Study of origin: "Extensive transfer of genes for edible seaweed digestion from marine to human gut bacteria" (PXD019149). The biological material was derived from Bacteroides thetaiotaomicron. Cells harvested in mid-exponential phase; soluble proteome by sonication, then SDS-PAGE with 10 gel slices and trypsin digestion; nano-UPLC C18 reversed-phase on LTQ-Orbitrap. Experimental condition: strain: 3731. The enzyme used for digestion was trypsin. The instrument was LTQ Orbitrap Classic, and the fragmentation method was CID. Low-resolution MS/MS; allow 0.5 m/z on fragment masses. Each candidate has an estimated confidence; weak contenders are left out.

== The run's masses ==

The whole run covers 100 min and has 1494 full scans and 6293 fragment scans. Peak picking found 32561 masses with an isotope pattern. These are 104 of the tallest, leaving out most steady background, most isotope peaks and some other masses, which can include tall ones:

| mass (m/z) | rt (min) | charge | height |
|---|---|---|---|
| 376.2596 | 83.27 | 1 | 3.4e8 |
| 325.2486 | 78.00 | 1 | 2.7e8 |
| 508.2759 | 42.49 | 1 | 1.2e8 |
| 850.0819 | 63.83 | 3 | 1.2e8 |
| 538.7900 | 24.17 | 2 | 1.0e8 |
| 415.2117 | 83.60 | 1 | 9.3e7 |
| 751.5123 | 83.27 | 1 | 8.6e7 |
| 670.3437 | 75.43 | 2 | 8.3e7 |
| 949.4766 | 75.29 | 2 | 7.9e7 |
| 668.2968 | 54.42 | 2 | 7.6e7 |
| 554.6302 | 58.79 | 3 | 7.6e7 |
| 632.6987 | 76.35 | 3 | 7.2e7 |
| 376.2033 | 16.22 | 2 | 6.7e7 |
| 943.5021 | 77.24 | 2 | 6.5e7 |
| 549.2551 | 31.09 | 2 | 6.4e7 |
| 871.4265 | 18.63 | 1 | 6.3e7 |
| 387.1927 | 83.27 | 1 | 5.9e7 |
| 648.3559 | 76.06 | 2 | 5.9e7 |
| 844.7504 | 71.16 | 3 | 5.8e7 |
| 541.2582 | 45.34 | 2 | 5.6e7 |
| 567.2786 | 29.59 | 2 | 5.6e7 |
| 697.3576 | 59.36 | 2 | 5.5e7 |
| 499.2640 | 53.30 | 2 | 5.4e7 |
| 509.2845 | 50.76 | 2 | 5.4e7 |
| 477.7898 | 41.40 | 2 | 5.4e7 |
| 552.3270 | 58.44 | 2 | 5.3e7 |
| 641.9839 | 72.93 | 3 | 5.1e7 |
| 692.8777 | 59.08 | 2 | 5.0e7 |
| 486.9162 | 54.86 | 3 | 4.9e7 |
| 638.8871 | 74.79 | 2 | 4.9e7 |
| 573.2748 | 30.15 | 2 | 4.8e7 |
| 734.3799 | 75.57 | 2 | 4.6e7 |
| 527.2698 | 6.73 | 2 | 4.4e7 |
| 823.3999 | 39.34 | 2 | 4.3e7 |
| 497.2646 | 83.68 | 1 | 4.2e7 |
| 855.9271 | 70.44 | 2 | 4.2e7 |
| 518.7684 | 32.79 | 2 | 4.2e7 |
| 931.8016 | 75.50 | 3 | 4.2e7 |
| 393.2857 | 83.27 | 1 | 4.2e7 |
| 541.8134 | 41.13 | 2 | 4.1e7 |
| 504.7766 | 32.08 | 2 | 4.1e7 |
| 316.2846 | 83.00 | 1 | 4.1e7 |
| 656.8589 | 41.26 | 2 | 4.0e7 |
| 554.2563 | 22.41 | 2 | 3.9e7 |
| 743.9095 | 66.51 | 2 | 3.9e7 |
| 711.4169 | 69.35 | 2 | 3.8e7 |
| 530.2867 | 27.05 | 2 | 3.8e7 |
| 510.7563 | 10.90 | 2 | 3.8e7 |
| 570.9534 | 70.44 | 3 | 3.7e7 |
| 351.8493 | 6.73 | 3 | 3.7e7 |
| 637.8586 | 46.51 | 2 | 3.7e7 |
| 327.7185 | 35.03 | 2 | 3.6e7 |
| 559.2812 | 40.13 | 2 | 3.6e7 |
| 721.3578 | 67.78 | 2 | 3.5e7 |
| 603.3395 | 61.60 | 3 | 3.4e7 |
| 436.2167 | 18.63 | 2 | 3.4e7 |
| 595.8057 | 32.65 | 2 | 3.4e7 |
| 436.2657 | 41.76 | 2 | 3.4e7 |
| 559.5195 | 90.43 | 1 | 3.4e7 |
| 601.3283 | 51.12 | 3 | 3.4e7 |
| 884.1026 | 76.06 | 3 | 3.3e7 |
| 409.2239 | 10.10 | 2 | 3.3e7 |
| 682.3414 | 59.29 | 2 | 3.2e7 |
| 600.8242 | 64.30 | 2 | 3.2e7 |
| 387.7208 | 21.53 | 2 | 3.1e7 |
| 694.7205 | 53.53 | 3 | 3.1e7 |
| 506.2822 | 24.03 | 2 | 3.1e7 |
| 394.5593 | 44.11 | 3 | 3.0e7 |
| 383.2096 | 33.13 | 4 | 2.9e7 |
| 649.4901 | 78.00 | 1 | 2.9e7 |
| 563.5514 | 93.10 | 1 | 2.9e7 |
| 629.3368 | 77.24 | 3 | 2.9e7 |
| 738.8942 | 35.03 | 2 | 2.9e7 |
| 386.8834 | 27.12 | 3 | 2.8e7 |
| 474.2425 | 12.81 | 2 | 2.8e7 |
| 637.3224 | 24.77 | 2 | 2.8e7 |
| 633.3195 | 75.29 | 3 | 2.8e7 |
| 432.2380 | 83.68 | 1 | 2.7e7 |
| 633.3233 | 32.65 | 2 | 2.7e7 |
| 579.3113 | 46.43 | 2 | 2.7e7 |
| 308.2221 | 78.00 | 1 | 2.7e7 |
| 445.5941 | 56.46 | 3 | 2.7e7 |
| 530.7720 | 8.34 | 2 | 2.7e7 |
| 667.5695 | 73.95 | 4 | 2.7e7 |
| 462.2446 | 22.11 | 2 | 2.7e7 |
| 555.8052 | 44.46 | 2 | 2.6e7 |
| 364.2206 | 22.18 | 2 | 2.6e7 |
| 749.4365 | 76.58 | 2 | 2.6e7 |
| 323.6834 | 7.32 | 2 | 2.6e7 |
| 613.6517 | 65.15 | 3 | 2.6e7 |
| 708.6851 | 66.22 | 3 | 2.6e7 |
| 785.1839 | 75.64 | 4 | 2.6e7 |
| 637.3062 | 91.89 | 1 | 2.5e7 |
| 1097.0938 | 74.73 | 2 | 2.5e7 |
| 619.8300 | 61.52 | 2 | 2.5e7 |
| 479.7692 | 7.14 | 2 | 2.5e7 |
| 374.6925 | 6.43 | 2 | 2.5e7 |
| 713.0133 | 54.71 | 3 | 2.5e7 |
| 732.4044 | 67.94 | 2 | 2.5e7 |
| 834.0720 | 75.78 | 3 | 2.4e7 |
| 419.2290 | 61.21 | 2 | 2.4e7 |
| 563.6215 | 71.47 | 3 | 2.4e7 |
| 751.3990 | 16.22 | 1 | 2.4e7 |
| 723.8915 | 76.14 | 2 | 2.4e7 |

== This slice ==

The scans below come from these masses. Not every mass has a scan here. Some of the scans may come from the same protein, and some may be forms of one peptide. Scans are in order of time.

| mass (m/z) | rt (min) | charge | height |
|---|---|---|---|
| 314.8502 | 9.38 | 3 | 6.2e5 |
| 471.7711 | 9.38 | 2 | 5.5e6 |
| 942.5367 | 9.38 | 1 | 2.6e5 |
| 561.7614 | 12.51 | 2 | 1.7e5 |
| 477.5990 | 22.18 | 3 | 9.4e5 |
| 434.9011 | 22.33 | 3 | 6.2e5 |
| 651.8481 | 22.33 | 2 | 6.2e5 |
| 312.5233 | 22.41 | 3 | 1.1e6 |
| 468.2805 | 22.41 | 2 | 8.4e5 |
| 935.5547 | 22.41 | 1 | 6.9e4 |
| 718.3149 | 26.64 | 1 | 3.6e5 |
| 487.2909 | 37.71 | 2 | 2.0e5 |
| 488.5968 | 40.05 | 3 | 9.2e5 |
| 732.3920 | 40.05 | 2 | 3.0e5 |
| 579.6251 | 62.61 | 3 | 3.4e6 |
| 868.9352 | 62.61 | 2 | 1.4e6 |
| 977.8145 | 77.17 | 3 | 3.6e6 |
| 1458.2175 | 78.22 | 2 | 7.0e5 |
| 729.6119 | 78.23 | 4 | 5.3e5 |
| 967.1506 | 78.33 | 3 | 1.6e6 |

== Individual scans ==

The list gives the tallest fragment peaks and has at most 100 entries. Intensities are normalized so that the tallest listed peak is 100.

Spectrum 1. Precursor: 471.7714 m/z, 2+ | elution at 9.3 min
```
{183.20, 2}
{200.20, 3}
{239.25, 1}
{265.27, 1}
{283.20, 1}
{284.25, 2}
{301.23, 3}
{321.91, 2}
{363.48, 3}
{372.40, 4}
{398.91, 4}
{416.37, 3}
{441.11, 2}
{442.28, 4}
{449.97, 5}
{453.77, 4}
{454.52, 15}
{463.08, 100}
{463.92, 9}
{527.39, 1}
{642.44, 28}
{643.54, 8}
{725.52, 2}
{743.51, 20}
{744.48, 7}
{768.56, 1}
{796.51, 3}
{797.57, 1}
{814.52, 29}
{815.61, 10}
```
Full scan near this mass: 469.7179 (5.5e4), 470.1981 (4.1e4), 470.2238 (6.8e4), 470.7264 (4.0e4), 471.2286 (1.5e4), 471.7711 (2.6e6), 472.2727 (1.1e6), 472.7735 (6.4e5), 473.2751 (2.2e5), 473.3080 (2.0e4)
Top hit: KATPEQLR, 0.99
Peak annotations:
precursor-H2O^2+: 463.08
y7: 814.52
y5: 642.44
y6: 743.51
y7 iso1: 815.61
y5 iso1: 643.54
y6 iso1: 744.48
y7-H2O^2+: 398.91
y6^2+: 372.40
b2: 200.20
b3: 301.23
y3: 416.37
y7-H2O: 796.51
b3-NH3: 284.25
b2-NH3: 183.20
b3-H2O: 283.20
b7: 768.56

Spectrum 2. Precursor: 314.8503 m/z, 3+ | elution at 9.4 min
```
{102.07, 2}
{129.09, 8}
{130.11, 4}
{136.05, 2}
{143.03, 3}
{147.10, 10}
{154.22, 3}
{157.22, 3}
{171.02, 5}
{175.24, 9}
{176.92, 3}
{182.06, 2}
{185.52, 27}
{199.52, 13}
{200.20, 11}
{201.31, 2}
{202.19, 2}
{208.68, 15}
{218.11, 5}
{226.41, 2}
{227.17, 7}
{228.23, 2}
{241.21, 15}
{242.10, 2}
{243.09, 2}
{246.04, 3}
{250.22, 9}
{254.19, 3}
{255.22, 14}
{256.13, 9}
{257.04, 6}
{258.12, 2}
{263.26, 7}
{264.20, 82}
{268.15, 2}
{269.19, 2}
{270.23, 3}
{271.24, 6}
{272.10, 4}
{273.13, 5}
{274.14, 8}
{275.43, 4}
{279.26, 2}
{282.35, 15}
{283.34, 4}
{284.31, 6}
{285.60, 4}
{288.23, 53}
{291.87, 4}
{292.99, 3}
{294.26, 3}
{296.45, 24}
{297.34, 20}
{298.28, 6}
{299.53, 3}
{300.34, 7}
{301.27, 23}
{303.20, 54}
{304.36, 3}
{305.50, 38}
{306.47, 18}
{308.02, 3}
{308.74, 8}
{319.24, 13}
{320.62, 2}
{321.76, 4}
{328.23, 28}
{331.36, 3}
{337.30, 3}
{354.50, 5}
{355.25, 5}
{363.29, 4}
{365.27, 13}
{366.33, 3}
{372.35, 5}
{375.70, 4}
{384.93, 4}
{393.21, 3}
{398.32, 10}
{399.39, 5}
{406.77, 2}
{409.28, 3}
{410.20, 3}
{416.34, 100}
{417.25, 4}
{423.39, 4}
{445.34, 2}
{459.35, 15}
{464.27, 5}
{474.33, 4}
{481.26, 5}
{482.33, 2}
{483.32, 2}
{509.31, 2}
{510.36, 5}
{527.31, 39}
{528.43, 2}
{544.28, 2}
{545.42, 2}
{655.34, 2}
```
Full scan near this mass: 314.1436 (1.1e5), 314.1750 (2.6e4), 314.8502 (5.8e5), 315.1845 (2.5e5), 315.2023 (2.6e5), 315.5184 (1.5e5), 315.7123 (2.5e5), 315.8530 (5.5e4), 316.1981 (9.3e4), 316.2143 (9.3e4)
The same neutral mass as scan 1, at another charge and at about the same time. Shared peaks include that scan's b2, b3 and y3.
Top hit: KATPEQLR, 0.99
Peak annotations:
y3: 416.34
b5^2+: 264.20
y2: 288.23
b5: 527.31
b6^2+: 328.23
b3: 301.27
y3^2+: 208.68
b5-H2O^2+: 255.22
b6-H2O^2+: 319.24
b2: 200.20
b4: 398.32
y1: 175.24
y3 iso1: 417.25
b5 iso1: 528.43

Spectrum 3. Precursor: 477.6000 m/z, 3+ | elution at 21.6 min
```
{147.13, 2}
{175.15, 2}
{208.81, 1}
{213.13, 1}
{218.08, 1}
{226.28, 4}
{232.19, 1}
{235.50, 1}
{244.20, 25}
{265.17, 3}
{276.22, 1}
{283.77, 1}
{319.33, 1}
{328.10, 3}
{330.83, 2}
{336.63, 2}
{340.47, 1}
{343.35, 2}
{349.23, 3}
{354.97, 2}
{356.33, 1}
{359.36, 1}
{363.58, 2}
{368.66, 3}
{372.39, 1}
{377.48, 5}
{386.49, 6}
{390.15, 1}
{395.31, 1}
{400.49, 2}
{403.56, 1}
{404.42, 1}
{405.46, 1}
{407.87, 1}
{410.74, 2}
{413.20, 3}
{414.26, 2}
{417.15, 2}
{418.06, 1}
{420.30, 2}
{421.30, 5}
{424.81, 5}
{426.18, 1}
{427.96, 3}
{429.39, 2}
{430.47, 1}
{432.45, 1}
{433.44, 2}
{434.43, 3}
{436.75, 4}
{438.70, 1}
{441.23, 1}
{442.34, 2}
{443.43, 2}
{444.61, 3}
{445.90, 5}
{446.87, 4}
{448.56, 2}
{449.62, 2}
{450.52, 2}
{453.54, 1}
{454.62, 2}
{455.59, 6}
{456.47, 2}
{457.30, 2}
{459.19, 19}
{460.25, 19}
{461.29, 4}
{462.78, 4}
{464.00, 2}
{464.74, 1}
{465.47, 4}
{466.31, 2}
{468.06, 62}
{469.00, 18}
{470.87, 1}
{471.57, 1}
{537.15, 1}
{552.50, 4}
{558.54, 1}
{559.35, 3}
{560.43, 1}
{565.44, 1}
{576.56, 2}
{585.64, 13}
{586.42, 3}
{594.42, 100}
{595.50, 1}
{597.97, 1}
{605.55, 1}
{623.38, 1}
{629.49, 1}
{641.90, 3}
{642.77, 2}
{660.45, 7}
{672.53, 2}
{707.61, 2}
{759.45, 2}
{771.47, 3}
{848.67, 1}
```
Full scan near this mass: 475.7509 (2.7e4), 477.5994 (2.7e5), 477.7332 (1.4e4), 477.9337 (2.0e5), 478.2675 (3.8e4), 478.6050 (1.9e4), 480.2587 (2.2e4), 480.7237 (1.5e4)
Top hit: KKENTAVTSIDPK, 0.99
Peak annotations:
b11^2+: 594.42
y2: 244.20
b11-H2O^2+: 585.64
y6: 660.45
y5: 559.35
b7: 771.47
b6: 672.53
y7: 759.45
y5 iso1: 560.43

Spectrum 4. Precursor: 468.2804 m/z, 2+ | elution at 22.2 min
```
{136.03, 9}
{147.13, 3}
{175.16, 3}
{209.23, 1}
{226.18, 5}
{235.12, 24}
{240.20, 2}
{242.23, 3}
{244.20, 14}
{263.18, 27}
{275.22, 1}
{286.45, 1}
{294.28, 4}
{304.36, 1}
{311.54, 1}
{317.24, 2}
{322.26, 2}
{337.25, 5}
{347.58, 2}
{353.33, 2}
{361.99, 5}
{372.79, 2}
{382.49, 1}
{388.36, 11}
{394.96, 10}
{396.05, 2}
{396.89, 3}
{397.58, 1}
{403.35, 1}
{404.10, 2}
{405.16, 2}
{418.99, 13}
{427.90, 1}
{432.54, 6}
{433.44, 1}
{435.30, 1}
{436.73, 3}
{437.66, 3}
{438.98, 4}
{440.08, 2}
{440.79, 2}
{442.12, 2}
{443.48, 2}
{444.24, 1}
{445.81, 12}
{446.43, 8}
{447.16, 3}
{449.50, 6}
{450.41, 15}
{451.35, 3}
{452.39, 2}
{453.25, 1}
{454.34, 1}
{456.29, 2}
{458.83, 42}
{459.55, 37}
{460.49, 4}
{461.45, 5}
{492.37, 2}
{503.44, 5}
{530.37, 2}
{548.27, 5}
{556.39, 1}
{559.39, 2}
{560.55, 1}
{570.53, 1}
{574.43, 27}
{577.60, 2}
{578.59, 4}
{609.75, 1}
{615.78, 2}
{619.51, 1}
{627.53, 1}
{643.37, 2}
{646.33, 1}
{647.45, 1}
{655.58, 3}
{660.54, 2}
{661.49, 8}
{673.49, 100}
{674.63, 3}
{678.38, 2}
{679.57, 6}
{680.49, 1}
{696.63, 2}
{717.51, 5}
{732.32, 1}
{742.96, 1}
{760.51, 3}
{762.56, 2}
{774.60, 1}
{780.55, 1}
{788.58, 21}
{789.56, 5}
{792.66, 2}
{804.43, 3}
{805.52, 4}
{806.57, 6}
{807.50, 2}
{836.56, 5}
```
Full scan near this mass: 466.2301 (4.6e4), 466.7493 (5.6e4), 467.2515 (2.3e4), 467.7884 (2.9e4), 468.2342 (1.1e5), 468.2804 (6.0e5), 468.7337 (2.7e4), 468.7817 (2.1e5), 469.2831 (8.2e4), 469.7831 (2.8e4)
Top hit: VYVADIKK, 0.99
Peak annotations:
y6: 673.49
precursor-H2O^2+: 458.83
b2: 263.18
y5: 574.43
a2: 235.12
y7^2+: 418.99
y3: 388.36
immonium Y: 136.03
b6: 661.49
b7: 789.56
b5: 548.27
y4: 503.44
y7: 836.56
y6^2+: 337.25
y6 iso1: 674.63
y1: 147.13
y6-H2O: 655.58

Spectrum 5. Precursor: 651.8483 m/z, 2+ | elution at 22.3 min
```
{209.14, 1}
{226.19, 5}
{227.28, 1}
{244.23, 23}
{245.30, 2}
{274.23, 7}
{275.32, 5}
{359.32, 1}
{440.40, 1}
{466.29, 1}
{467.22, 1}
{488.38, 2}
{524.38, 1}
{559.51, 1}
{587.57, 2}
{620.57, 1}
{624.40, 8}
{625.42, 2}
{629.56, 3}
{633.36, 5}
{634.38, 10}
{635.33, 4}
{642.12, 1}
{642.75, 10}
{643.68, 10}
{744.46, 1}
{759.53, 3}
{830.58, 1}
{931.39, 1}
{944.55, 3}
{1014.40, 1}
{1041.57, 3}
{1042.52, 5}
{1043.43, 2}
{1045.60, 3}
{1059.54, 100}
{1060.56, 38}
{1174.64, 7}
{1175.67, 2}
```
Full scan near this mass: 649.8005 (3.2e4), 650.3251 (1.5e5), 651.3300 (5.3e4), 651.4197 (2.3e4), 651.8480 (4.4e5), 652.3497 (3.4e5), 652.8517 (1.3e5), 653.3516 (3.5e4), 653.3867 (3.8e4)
Top hit: KENTAVTSIDPK, 0.99
Peak annotations:
b10: 1059.54
b10 iso1: 1060.56
y2: 244.23
precursor-H2O^2+: 642.75
precursor-NH3^2+: 643.68
y11: 1174.64
y2-H2O: 226.19
b10-NH3: 1042.52
b10-H2O: 1041.57
y7: 759.53
y10: 1045.60
b9: 944.55
y11 iso1: 1175.67
b10-NH3 iso1: 1043.43
b7: 744.46

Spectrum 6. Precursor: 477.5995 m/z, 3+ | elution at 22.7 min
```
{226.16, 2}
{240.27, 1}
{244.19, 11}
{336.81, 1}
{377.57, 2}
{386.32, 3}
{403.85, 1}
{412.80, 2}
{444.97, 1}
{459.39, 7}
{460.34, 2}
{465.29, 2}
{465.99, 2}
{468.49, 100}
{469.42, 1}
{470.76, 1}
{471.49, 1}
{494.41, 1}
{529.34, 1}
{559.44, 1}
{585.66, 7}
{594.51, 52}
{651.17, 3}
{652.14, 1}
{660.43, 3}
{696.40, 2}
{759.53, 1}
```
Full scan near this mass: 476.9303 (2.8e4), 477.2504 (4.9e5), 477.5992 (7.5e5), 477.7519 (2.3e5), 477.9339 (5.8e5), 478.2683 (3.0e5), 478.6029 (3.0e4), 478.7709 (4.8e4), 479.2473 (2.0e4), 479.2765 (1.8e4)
The same precursor as scan 3. Recurring here: that scan's b11^2+, y2, y6 and y7.
Top hit: KKENTAVTSIDPK, 0.99
Peak annotations:
b11^2+: 594.51
y2: 244.19
y6: 660.43
y2-H2O: 226.16
y7: 759.53

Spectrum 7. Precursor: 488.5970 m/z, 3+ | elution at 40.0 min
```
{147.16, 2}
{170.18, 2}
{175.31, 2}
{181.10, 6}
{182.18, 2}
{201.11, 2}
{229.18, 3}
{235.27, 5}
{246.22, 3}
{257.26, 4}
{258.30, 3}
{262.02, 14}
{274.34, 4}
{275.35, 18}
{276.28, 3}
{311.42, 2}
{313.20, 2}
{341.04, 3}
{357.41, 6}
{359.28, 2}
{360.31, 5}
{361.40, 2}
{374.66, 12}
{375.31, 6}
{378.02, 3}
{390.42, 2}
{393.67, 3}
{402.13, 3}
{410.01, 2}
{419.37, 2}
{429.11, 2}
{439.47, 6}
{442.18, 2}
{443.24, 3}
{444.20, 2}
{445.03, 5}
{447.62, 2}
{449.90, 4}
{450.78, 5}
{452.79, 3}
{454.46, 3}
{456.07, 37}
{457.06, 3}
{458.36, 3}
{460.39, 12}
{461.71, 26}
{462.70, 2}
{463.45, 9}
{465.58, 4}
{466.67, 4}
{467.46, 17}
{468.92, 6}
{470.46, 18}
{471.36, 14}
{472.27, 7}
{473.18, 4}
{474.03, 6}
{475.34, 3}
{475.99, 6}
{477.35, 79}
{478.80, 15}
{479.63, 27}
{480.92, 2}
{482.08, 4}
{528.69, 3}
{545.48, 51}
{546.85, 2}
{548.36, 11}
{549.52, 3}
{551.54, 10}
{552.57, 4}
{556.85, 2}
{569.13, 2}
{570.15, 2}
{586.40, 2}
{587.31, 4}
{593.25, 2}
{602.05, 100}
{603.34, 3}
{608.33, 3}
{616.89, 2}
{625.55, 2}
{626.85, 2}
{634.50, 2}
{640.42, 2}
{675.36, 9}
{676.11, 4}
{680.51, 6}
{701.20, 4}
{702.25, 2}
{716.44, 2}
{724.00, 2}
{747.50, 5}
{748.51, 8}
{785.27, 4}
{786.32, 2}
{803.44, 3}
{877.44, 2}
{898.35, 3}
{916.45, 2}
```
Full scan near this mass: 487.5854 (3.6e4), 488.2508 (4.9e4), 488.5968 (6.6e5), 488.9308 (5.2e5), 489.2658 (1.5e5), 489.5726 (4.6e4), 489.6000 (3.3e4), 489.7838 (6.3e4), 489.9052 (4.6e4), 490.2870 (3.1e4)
Top hit: NM(ox)LIVESISADKK, 0.99
Peak annotations:
y11^2+: 602.05
y10^2+: 545.48
y2: 275.35
y7^2+: 374.66
a4: 460.39
y5: 548.36
y12^2+: 675.36
y7: 748.51
b3: 375.31
y5 iso1: 549.52
b7: 803.44
b6: 716.44

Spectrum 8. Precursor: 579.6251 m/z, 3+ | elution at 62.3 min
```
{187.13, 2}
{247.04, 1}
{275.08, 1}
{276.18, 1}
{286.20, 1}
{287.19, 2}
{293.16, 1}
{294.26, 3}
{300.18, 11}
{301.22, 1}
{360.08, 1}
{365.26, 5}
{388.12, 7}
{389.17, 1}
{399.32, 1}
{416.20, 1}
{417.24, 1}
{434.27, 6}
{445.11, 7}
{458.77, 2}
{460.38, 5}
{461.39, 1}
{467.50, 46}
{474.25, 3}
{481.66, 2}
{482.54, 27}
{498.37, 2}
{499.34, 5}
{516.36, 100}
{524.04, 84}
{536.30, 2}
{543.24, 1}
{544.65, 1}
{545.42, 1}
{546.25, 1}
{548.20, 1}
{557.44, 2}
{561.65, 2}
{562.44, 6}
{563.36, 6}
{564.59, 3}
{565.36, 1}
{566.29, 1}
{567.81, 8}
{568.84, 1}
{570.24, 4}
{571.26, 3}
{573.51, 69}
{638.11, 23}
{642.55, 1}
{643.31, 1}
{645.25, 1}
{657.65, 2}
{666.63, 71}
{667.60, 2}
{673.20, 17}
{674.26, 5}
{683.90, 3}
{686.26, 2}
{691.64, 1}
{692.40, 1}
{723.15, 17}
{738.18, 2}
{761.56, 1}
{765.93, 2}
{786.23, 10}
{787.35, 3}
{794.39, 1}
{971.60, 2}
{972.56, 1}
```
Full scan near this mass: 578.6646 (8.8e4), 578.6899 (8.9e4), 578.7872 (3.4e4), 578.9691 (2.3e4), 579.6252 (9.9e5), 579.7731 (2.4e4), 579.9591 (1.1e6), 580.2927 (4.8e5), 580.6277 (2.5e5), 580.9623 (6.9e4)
Top hit: EYLGEVLPNFDRER, 0.99
Peak annotations:
y8^2+: 524.04
y11^2+: 666.63
y9^2+: 573.51
y7^2+: 467.50
y12^3+: 482.54
y10^2+: 638.11
b6-H2O: 673.20
y12^2+: 723.15
b3-H2O: 388.12
b4-H2O: 445.11
y3: 460.38
b6-H2O iso1: 674.26
b9-H2O^2+: 499.34
y3 iso1: 461.39
b3-H2O iso1: 389.17

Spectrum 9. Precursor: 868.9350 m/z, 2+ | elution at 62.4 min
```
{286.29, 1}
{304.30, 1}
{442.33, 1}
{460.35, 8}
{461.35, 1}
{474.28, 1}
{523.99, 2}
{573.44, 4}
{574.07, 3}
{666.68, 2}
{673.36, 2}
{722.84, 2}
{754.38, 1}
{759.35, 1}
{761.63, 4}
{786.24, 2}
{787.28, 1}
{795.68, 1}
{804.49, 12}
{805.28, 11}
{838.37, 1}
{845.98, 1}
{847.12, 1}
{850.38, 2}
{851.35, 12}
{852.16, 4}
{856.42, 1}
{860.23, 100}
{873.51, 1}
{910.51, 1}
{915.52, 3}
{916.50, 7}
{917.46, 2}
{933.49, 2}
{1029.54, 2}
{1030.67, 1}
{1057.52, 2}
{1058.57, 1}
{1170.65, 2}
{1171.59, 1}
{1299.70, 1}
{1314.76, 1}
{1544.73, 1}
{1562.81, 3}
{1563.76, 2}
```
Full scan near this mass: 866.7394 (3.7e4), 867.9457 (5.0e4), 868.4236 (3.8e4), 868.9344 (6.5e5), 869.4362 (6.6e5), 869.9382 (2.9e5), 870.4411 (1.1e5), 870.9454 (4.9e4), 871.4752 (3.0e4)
Same neutral mass as scan 8, at another charge and at about the same time. Shared peaks include that scan's y3, y9^2+ and y12^2+.
Top hit: EYLGEVLPNFDRER, 0.99
Peak annotations:
precursor-H2O^2+: 860.23
b7: 804.49
y3: 460.35
y7-NH3: 916.50
y9^2+: 573.44
b13: 1562.81
y7-H2O: 915.52
y8-NH3: 1029.54
y12^2+: 722.84
y7: 933.49
y7-NH3 iso1: 917.46
b6-H2O: 673.36
b13 iso1: 1563.76
y3 iso1: 461.35
y8-NH3 iso1: 1030.67

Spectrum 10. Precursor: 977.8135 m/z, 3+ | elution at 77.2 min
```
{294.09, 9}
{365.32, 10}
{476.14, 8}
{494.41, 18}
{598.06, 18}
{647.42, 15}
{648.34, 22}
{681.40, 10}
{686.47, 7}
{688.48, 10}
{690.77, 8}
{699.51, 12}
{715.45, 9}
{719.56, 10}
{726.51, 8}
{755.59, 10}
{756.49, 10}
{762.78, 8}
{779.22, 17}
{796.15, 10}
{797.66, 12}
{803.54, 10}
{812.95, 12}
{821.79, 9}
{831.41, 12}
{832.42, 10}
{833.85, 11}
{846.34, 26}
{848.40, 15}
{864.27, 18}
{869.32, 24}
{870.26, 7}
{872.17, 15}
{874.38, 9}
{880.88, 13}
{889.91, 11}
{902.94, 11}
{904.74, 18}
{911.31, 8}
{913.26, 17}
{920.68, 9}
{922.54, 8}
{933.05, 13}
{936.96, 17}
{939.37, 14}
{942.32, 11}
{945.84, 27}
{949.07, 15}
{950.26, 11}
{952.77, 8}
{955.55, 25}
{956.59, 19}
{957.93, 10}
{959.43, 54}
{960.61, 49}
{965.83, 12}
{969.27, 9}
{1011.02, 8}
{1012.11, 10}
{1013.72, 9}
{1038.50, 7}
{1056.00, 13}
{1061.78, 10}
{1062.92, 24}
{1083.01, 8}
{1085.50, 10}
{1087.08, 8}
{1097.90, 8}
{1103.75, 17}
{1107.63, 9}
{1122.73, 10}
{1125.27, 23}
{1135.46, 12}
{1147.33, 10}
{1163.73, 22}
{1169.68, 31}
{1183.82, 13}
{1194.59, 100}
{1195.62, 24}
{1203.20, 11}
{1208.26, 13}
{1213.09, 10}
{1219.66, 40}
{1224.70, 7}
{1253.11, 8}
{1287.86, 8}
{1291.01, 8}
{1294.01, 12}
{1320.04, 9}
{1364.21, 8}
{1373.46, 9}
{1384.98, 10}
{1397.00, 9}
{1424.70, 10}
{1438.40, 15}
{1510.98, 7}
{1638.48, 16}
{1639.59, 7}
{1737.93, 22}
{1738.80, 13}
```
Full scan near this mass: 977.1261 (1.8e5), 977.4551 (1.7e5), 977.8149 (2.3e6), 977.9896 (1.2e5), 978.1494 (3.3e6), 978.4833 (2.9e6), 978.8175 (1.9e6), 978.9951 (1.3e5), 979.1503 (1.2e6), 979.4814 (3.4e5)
Top hit: IISLADIAM(ox)YTDDAEVPLYDVLEAM(ox)K, 0.99
Peak annotations:
y10: 1194.59
b22^2+: 1219.66
y10 iso1: 1195.62
b16^2+: 869.32
b16: 1737.93
y10^2+: 598.06
y4: 494.41
y19^2+: 1103.75
y16^2+: 913.26
y11^2+: 647.42
b16 iso1: 1738.80
b19^2+: 1056.00
b8: 797.66
b14^2+: 755.59
y3: 365.32
y6-H2O: 688.48
b24^2+: 1320.04
b10: 1107.63
y2: 294.09
b7: 726.51
y4-H2O: 476.14
y22^2+: 1253.11

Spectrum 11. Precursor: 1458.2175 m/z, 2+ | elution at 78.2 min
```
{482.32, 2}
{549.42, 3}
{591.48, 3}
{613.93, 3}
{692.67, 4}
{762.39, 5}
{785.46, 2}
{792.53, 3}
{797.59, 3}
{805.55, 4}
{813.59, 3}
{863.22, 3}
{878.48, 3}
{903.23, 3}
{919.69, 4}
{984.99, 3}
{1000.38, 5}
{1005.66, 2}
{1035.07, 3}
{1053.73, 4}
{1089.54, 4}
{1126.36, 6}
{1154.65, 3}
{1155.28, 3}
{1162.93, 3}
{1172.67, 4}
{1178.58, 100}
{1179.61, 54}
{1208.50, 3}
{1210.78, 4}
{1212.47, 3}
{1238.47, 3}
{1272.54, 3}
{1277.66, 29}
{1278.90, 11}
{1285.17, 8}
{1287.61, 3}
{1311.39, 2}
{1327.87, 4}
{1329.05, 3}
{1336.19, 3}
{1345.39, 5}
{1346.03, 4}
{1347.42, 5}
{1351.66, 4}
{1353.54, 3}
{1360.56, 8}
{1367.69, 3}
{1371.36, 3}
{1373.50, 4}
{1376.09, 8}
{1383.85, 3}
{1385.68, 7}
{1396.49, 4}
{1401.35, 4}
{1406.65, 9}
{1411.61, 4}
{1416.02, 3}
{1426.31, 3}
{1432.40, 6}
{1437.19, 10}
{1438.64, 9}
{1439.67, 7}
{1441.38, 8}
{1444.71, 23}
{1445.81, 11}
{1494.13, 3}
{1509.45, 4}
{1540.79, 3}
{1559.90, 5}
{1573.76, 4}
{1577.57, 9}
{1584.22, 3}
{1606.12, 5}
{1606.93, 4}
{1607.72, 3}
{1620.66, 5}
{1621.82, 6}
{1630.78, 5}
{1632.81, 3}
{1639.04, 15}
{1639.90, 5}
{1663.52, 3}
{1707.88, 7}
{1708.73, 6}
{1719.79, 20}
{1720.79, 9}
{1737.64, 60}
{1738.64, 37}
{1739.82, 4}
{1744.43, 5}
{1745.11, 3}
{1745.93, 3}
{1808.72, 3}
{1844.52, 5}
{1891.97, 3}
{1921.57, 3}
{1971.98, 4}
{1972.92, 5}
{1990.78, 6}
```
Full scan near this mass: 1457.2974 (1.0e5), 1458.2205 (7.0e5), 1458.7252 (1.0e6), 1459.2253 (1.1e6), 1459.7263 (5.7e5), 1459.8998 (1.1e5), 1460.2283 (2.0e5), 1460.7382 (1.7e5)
Compared with scan 10, this peptide measures about 16.00 Da lighter. Shared peaks include scan 10's b8 and b16. Shifted by that mass: scan 10's y10 to 1178.58.
Top hit: IISLADIAM(ox)YTDDAEVPLYDVLEAMK, 0.90
Peak annotations:
y10: 1178.58
b16: 1737.64
y10 iso1: 1179.61
b16 iso1: 1738.64
y11: 1277.66
b16-H2O: 1719.79
b13: 1438.64
y12: 1406.65
b16-H2O iso1: 1720.79
b13 iso1: 1439.67
y15: 1707.88
y15 iso1: 1708.73
b15-H2O: 1620.66
y17 iso1: 1972.92
y17: 1971.98
b10-H2O: 1089.54
b11: 1208.50
b8: 797.59

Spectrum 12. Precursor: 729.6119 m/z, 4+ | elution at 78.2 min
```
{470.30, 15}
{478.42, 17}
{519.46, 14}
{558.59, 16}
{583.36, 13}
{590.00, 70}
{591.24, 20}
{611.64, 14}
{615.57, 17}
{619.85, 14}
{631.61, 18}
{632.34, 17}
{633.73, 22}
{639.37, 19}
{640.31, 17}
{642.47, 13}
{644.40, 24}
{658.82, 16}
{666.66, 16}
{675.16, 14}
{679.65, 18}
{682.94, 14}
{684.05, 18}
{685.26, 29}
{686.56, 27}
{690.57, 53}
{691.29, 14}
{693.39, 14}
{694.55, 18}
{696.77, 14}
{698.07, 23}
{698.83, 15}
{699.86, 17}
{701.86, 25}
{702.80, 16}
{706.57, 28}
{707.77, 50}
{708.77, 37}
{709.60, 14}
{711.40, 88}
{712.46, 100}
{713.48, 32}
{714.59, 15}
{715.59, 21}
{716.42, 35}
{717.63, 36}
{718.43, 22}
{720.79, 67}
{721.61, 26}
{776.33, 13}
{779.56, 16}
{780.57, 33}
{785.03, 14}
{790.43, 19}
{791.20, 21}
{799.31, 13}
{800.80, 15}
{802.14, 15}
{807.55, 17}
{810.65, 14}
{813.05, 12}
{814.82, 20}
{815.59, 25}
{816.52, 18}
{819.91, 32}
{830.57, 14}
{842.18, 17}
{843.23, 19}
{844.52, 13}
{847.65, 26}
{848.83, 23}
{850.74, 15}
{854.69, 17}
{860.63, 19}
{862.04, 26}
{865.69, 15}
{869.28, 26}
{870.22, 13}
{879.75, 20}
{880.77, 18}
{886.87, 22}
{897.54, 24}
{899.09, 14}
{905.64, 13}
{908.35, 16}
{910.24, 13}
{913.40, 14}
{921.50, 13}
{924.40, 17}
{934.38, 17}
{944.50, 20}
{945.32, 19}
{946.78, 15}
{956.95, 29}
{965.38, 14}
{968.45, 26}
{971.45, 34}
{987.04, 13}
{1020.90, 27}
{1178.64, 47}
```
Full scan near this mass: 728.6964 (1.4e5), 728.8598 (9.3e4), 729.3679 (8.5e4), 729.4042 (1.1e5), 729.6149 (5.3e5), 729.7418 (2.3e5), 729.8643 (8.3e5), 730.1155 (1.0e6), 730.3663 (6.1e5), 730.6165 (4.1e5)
Top hit: IISLADIAM(ox)YTDDAEVPLYDVLEAMK, 0.90
Peak annotations:
y10^2+: 590.00
y6: 690.57
y10: 1178.64
b15^2+: 819.91
y8: 968.45
b9: 944.50
y15^2+: 854.69

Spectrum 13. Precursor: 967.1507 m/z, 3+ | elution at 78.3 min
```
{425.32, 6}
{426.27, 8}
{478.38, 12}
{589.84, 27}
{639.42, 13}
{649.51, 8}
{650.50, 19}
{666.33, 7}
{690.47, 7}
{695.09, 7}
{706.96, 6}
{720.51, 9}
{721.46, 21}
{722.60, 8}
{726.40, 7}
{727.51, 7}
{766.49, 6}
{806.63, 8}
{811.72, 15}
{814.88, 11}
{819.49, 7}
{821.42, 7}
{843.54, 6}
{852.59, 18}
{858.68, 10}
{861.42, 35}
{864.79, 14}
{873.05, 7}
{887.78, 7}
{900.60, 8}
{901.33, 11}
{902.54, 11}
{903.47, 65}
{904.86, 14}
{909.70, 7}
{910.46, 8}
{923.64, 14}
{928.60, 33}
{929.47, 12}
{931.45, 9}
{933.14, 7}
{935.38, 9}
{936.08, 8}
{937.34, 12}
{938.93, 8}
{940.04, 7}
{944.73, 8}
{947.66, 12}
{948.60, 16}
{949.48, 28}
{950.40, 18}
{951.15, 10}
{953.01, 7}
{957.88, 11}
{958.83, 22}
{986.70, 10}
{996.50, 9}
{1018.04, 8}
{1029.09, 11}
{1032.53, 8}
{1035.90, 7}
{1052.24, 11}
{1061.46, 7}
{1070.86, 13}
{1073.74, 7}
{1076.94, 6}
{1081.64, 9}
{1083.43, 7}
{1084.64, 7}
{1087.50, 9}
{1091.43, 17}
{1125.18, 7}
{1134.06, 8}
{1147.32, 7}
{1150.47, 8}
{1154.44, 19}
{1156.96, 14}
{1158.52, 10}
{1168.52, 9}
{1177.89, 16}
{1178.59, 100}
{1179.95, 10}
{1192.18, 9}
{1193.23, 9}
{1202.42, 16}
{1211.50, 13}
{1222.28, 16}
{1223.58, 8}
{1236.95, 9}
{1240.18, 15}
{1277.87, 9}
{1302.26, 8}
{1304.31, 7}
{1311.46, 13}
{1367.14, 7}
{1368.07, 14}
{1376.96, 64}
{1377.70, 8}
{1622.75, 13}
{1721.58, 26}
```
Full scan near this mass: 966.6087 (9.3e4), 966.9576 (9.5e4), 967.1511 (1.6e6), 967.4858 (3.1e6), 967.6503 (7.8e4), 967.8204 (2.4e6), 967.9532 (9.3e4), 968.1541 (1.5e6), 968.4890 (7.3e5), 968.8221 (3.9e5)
Compared with scan 12, this peptide measures about 15.99 Da lighter. Recurring here: scan 12's y6, y10 and y10^2+. Moved by the same mass, divided by the ion's charge: scan 12's b9 to 928.60, b15^2+ to 811.72.
Top hit: IISLADIAMYTDDAEVPLYDVLEAMK, 0.90
Peak annotations:
y10: 1178.59
b25^2+: 1376.96
b16^2+: 861.42
b9: 928.60
y10^2+: 589.84
b16: 1721.58
b16-H2O^2+: 852.59
b10: 1091.43
b15^2+: 811.72
y16^2+: 904.86
b25-H2O^2+: 1368.07
b15: 1622.75
b22^2+: 1211.50
y11^2+: 639.42
b24^2+: 1311.46
y4: 478.38
b9 iso1: 929.47
y18^2+: 1052.24
y17^2+: 986.70
y9: 1081.64
y22^2+: 1236.95
y19^2+: 1087.50
y6: 690.47
b7: 726.40

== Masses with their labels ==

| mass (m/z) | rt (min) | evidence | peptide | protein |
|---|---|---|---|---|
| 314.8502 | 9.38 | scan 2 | KATPEQLR | DUF5606 domain-containing protein (A0A0P0FHM6) |
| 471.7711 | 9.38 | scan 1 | KATPEQLR | DUF5606 domain-containing protein (A0A0P0FHM6) |
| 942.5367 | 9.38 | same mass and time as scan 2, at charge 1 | KATPEQLR | DUF5606 domain-containing protein (A0A0P0FHM6) |
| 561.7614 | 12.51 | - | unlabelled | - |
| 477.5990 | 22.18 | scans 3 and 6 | KKENTAVTSIDPK | DUF5606 domain-containing protein (A0A0P0FHM6) |
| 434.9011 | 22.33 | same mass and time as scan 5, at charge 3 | KENTAVTSIDPK | DUF5606 domain-containing protein (A0A0P0FHM6) |
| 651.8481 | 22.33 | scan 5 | KENTAVTSIDPK | DUF5606 domain-containing protein (A0A0P0FHM6) |
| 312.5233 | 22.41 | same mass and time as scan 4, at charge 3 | VYVADIKK | DUF5606 domain-containing protein (A0A0P0FHM6) |
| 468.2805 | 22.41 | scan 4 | VYVADIKK | DUF5606 domain-containing protein (A0A0P0FHM6) |
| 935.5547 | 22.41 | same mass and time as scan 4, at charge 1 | VYVADIKK | DUF5606 domain-containing protein (A0A0P0FHM6) |
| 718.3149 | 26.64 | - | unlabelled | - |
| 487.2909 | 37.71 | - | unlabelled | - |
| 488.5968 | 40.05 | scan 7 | NM(ox)LIVESISADKK | DUF5606 domain-containing protein (A0A0P0FHM6) |
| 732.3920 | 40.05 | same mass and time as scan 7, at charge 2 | NM(ox)LIVESISADKK | DUF5606 domain-containing protein (A0A0P0FHM6) |
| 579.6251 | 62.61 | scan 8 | EYLGEVLPNFDRER | DUF5606 domain-containing protein (A0A0P0FHM6) |
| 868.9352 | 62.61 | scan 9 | EYLGEVLPNFDRER | DUF5606 domain-containing protein (A0A0P0FHM6) |
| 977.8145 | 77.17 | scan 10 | IISLADIAM(ox)YTDDAEVPLYDVLEAM(ox)K | DUF5606 domain-containing protein (A0A0P0FHM6) |
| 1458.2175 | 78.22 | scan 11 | IISLADIAM(ox)YTDDAEVPLYDVLEAMK | DUF5606 domain-containing protein (A0A0P0FHM6) |
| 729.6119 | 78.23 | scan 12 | IISLADIAM(ox)YTDDAEVPLYDVLEAMK | DUF5606 domain-containing protein (A0A0P0FHM6) |
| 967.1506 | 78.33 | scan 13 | IISLADIAMYTDDAEVPLYDVLEAMK | DUF5606 domain-containing protein (A0A0P0FHM6) |

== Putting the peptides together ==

- Scans 1, 2, 3, 4, 5, 6, 7, 8, 9, 10, 11, 12 and 13: 7 peptides of DUF5606 domain-containing protein (BatF92_10640, A0A0P0FHM6). These scans cover residues 23-35 and 45-113 of its 144 residues.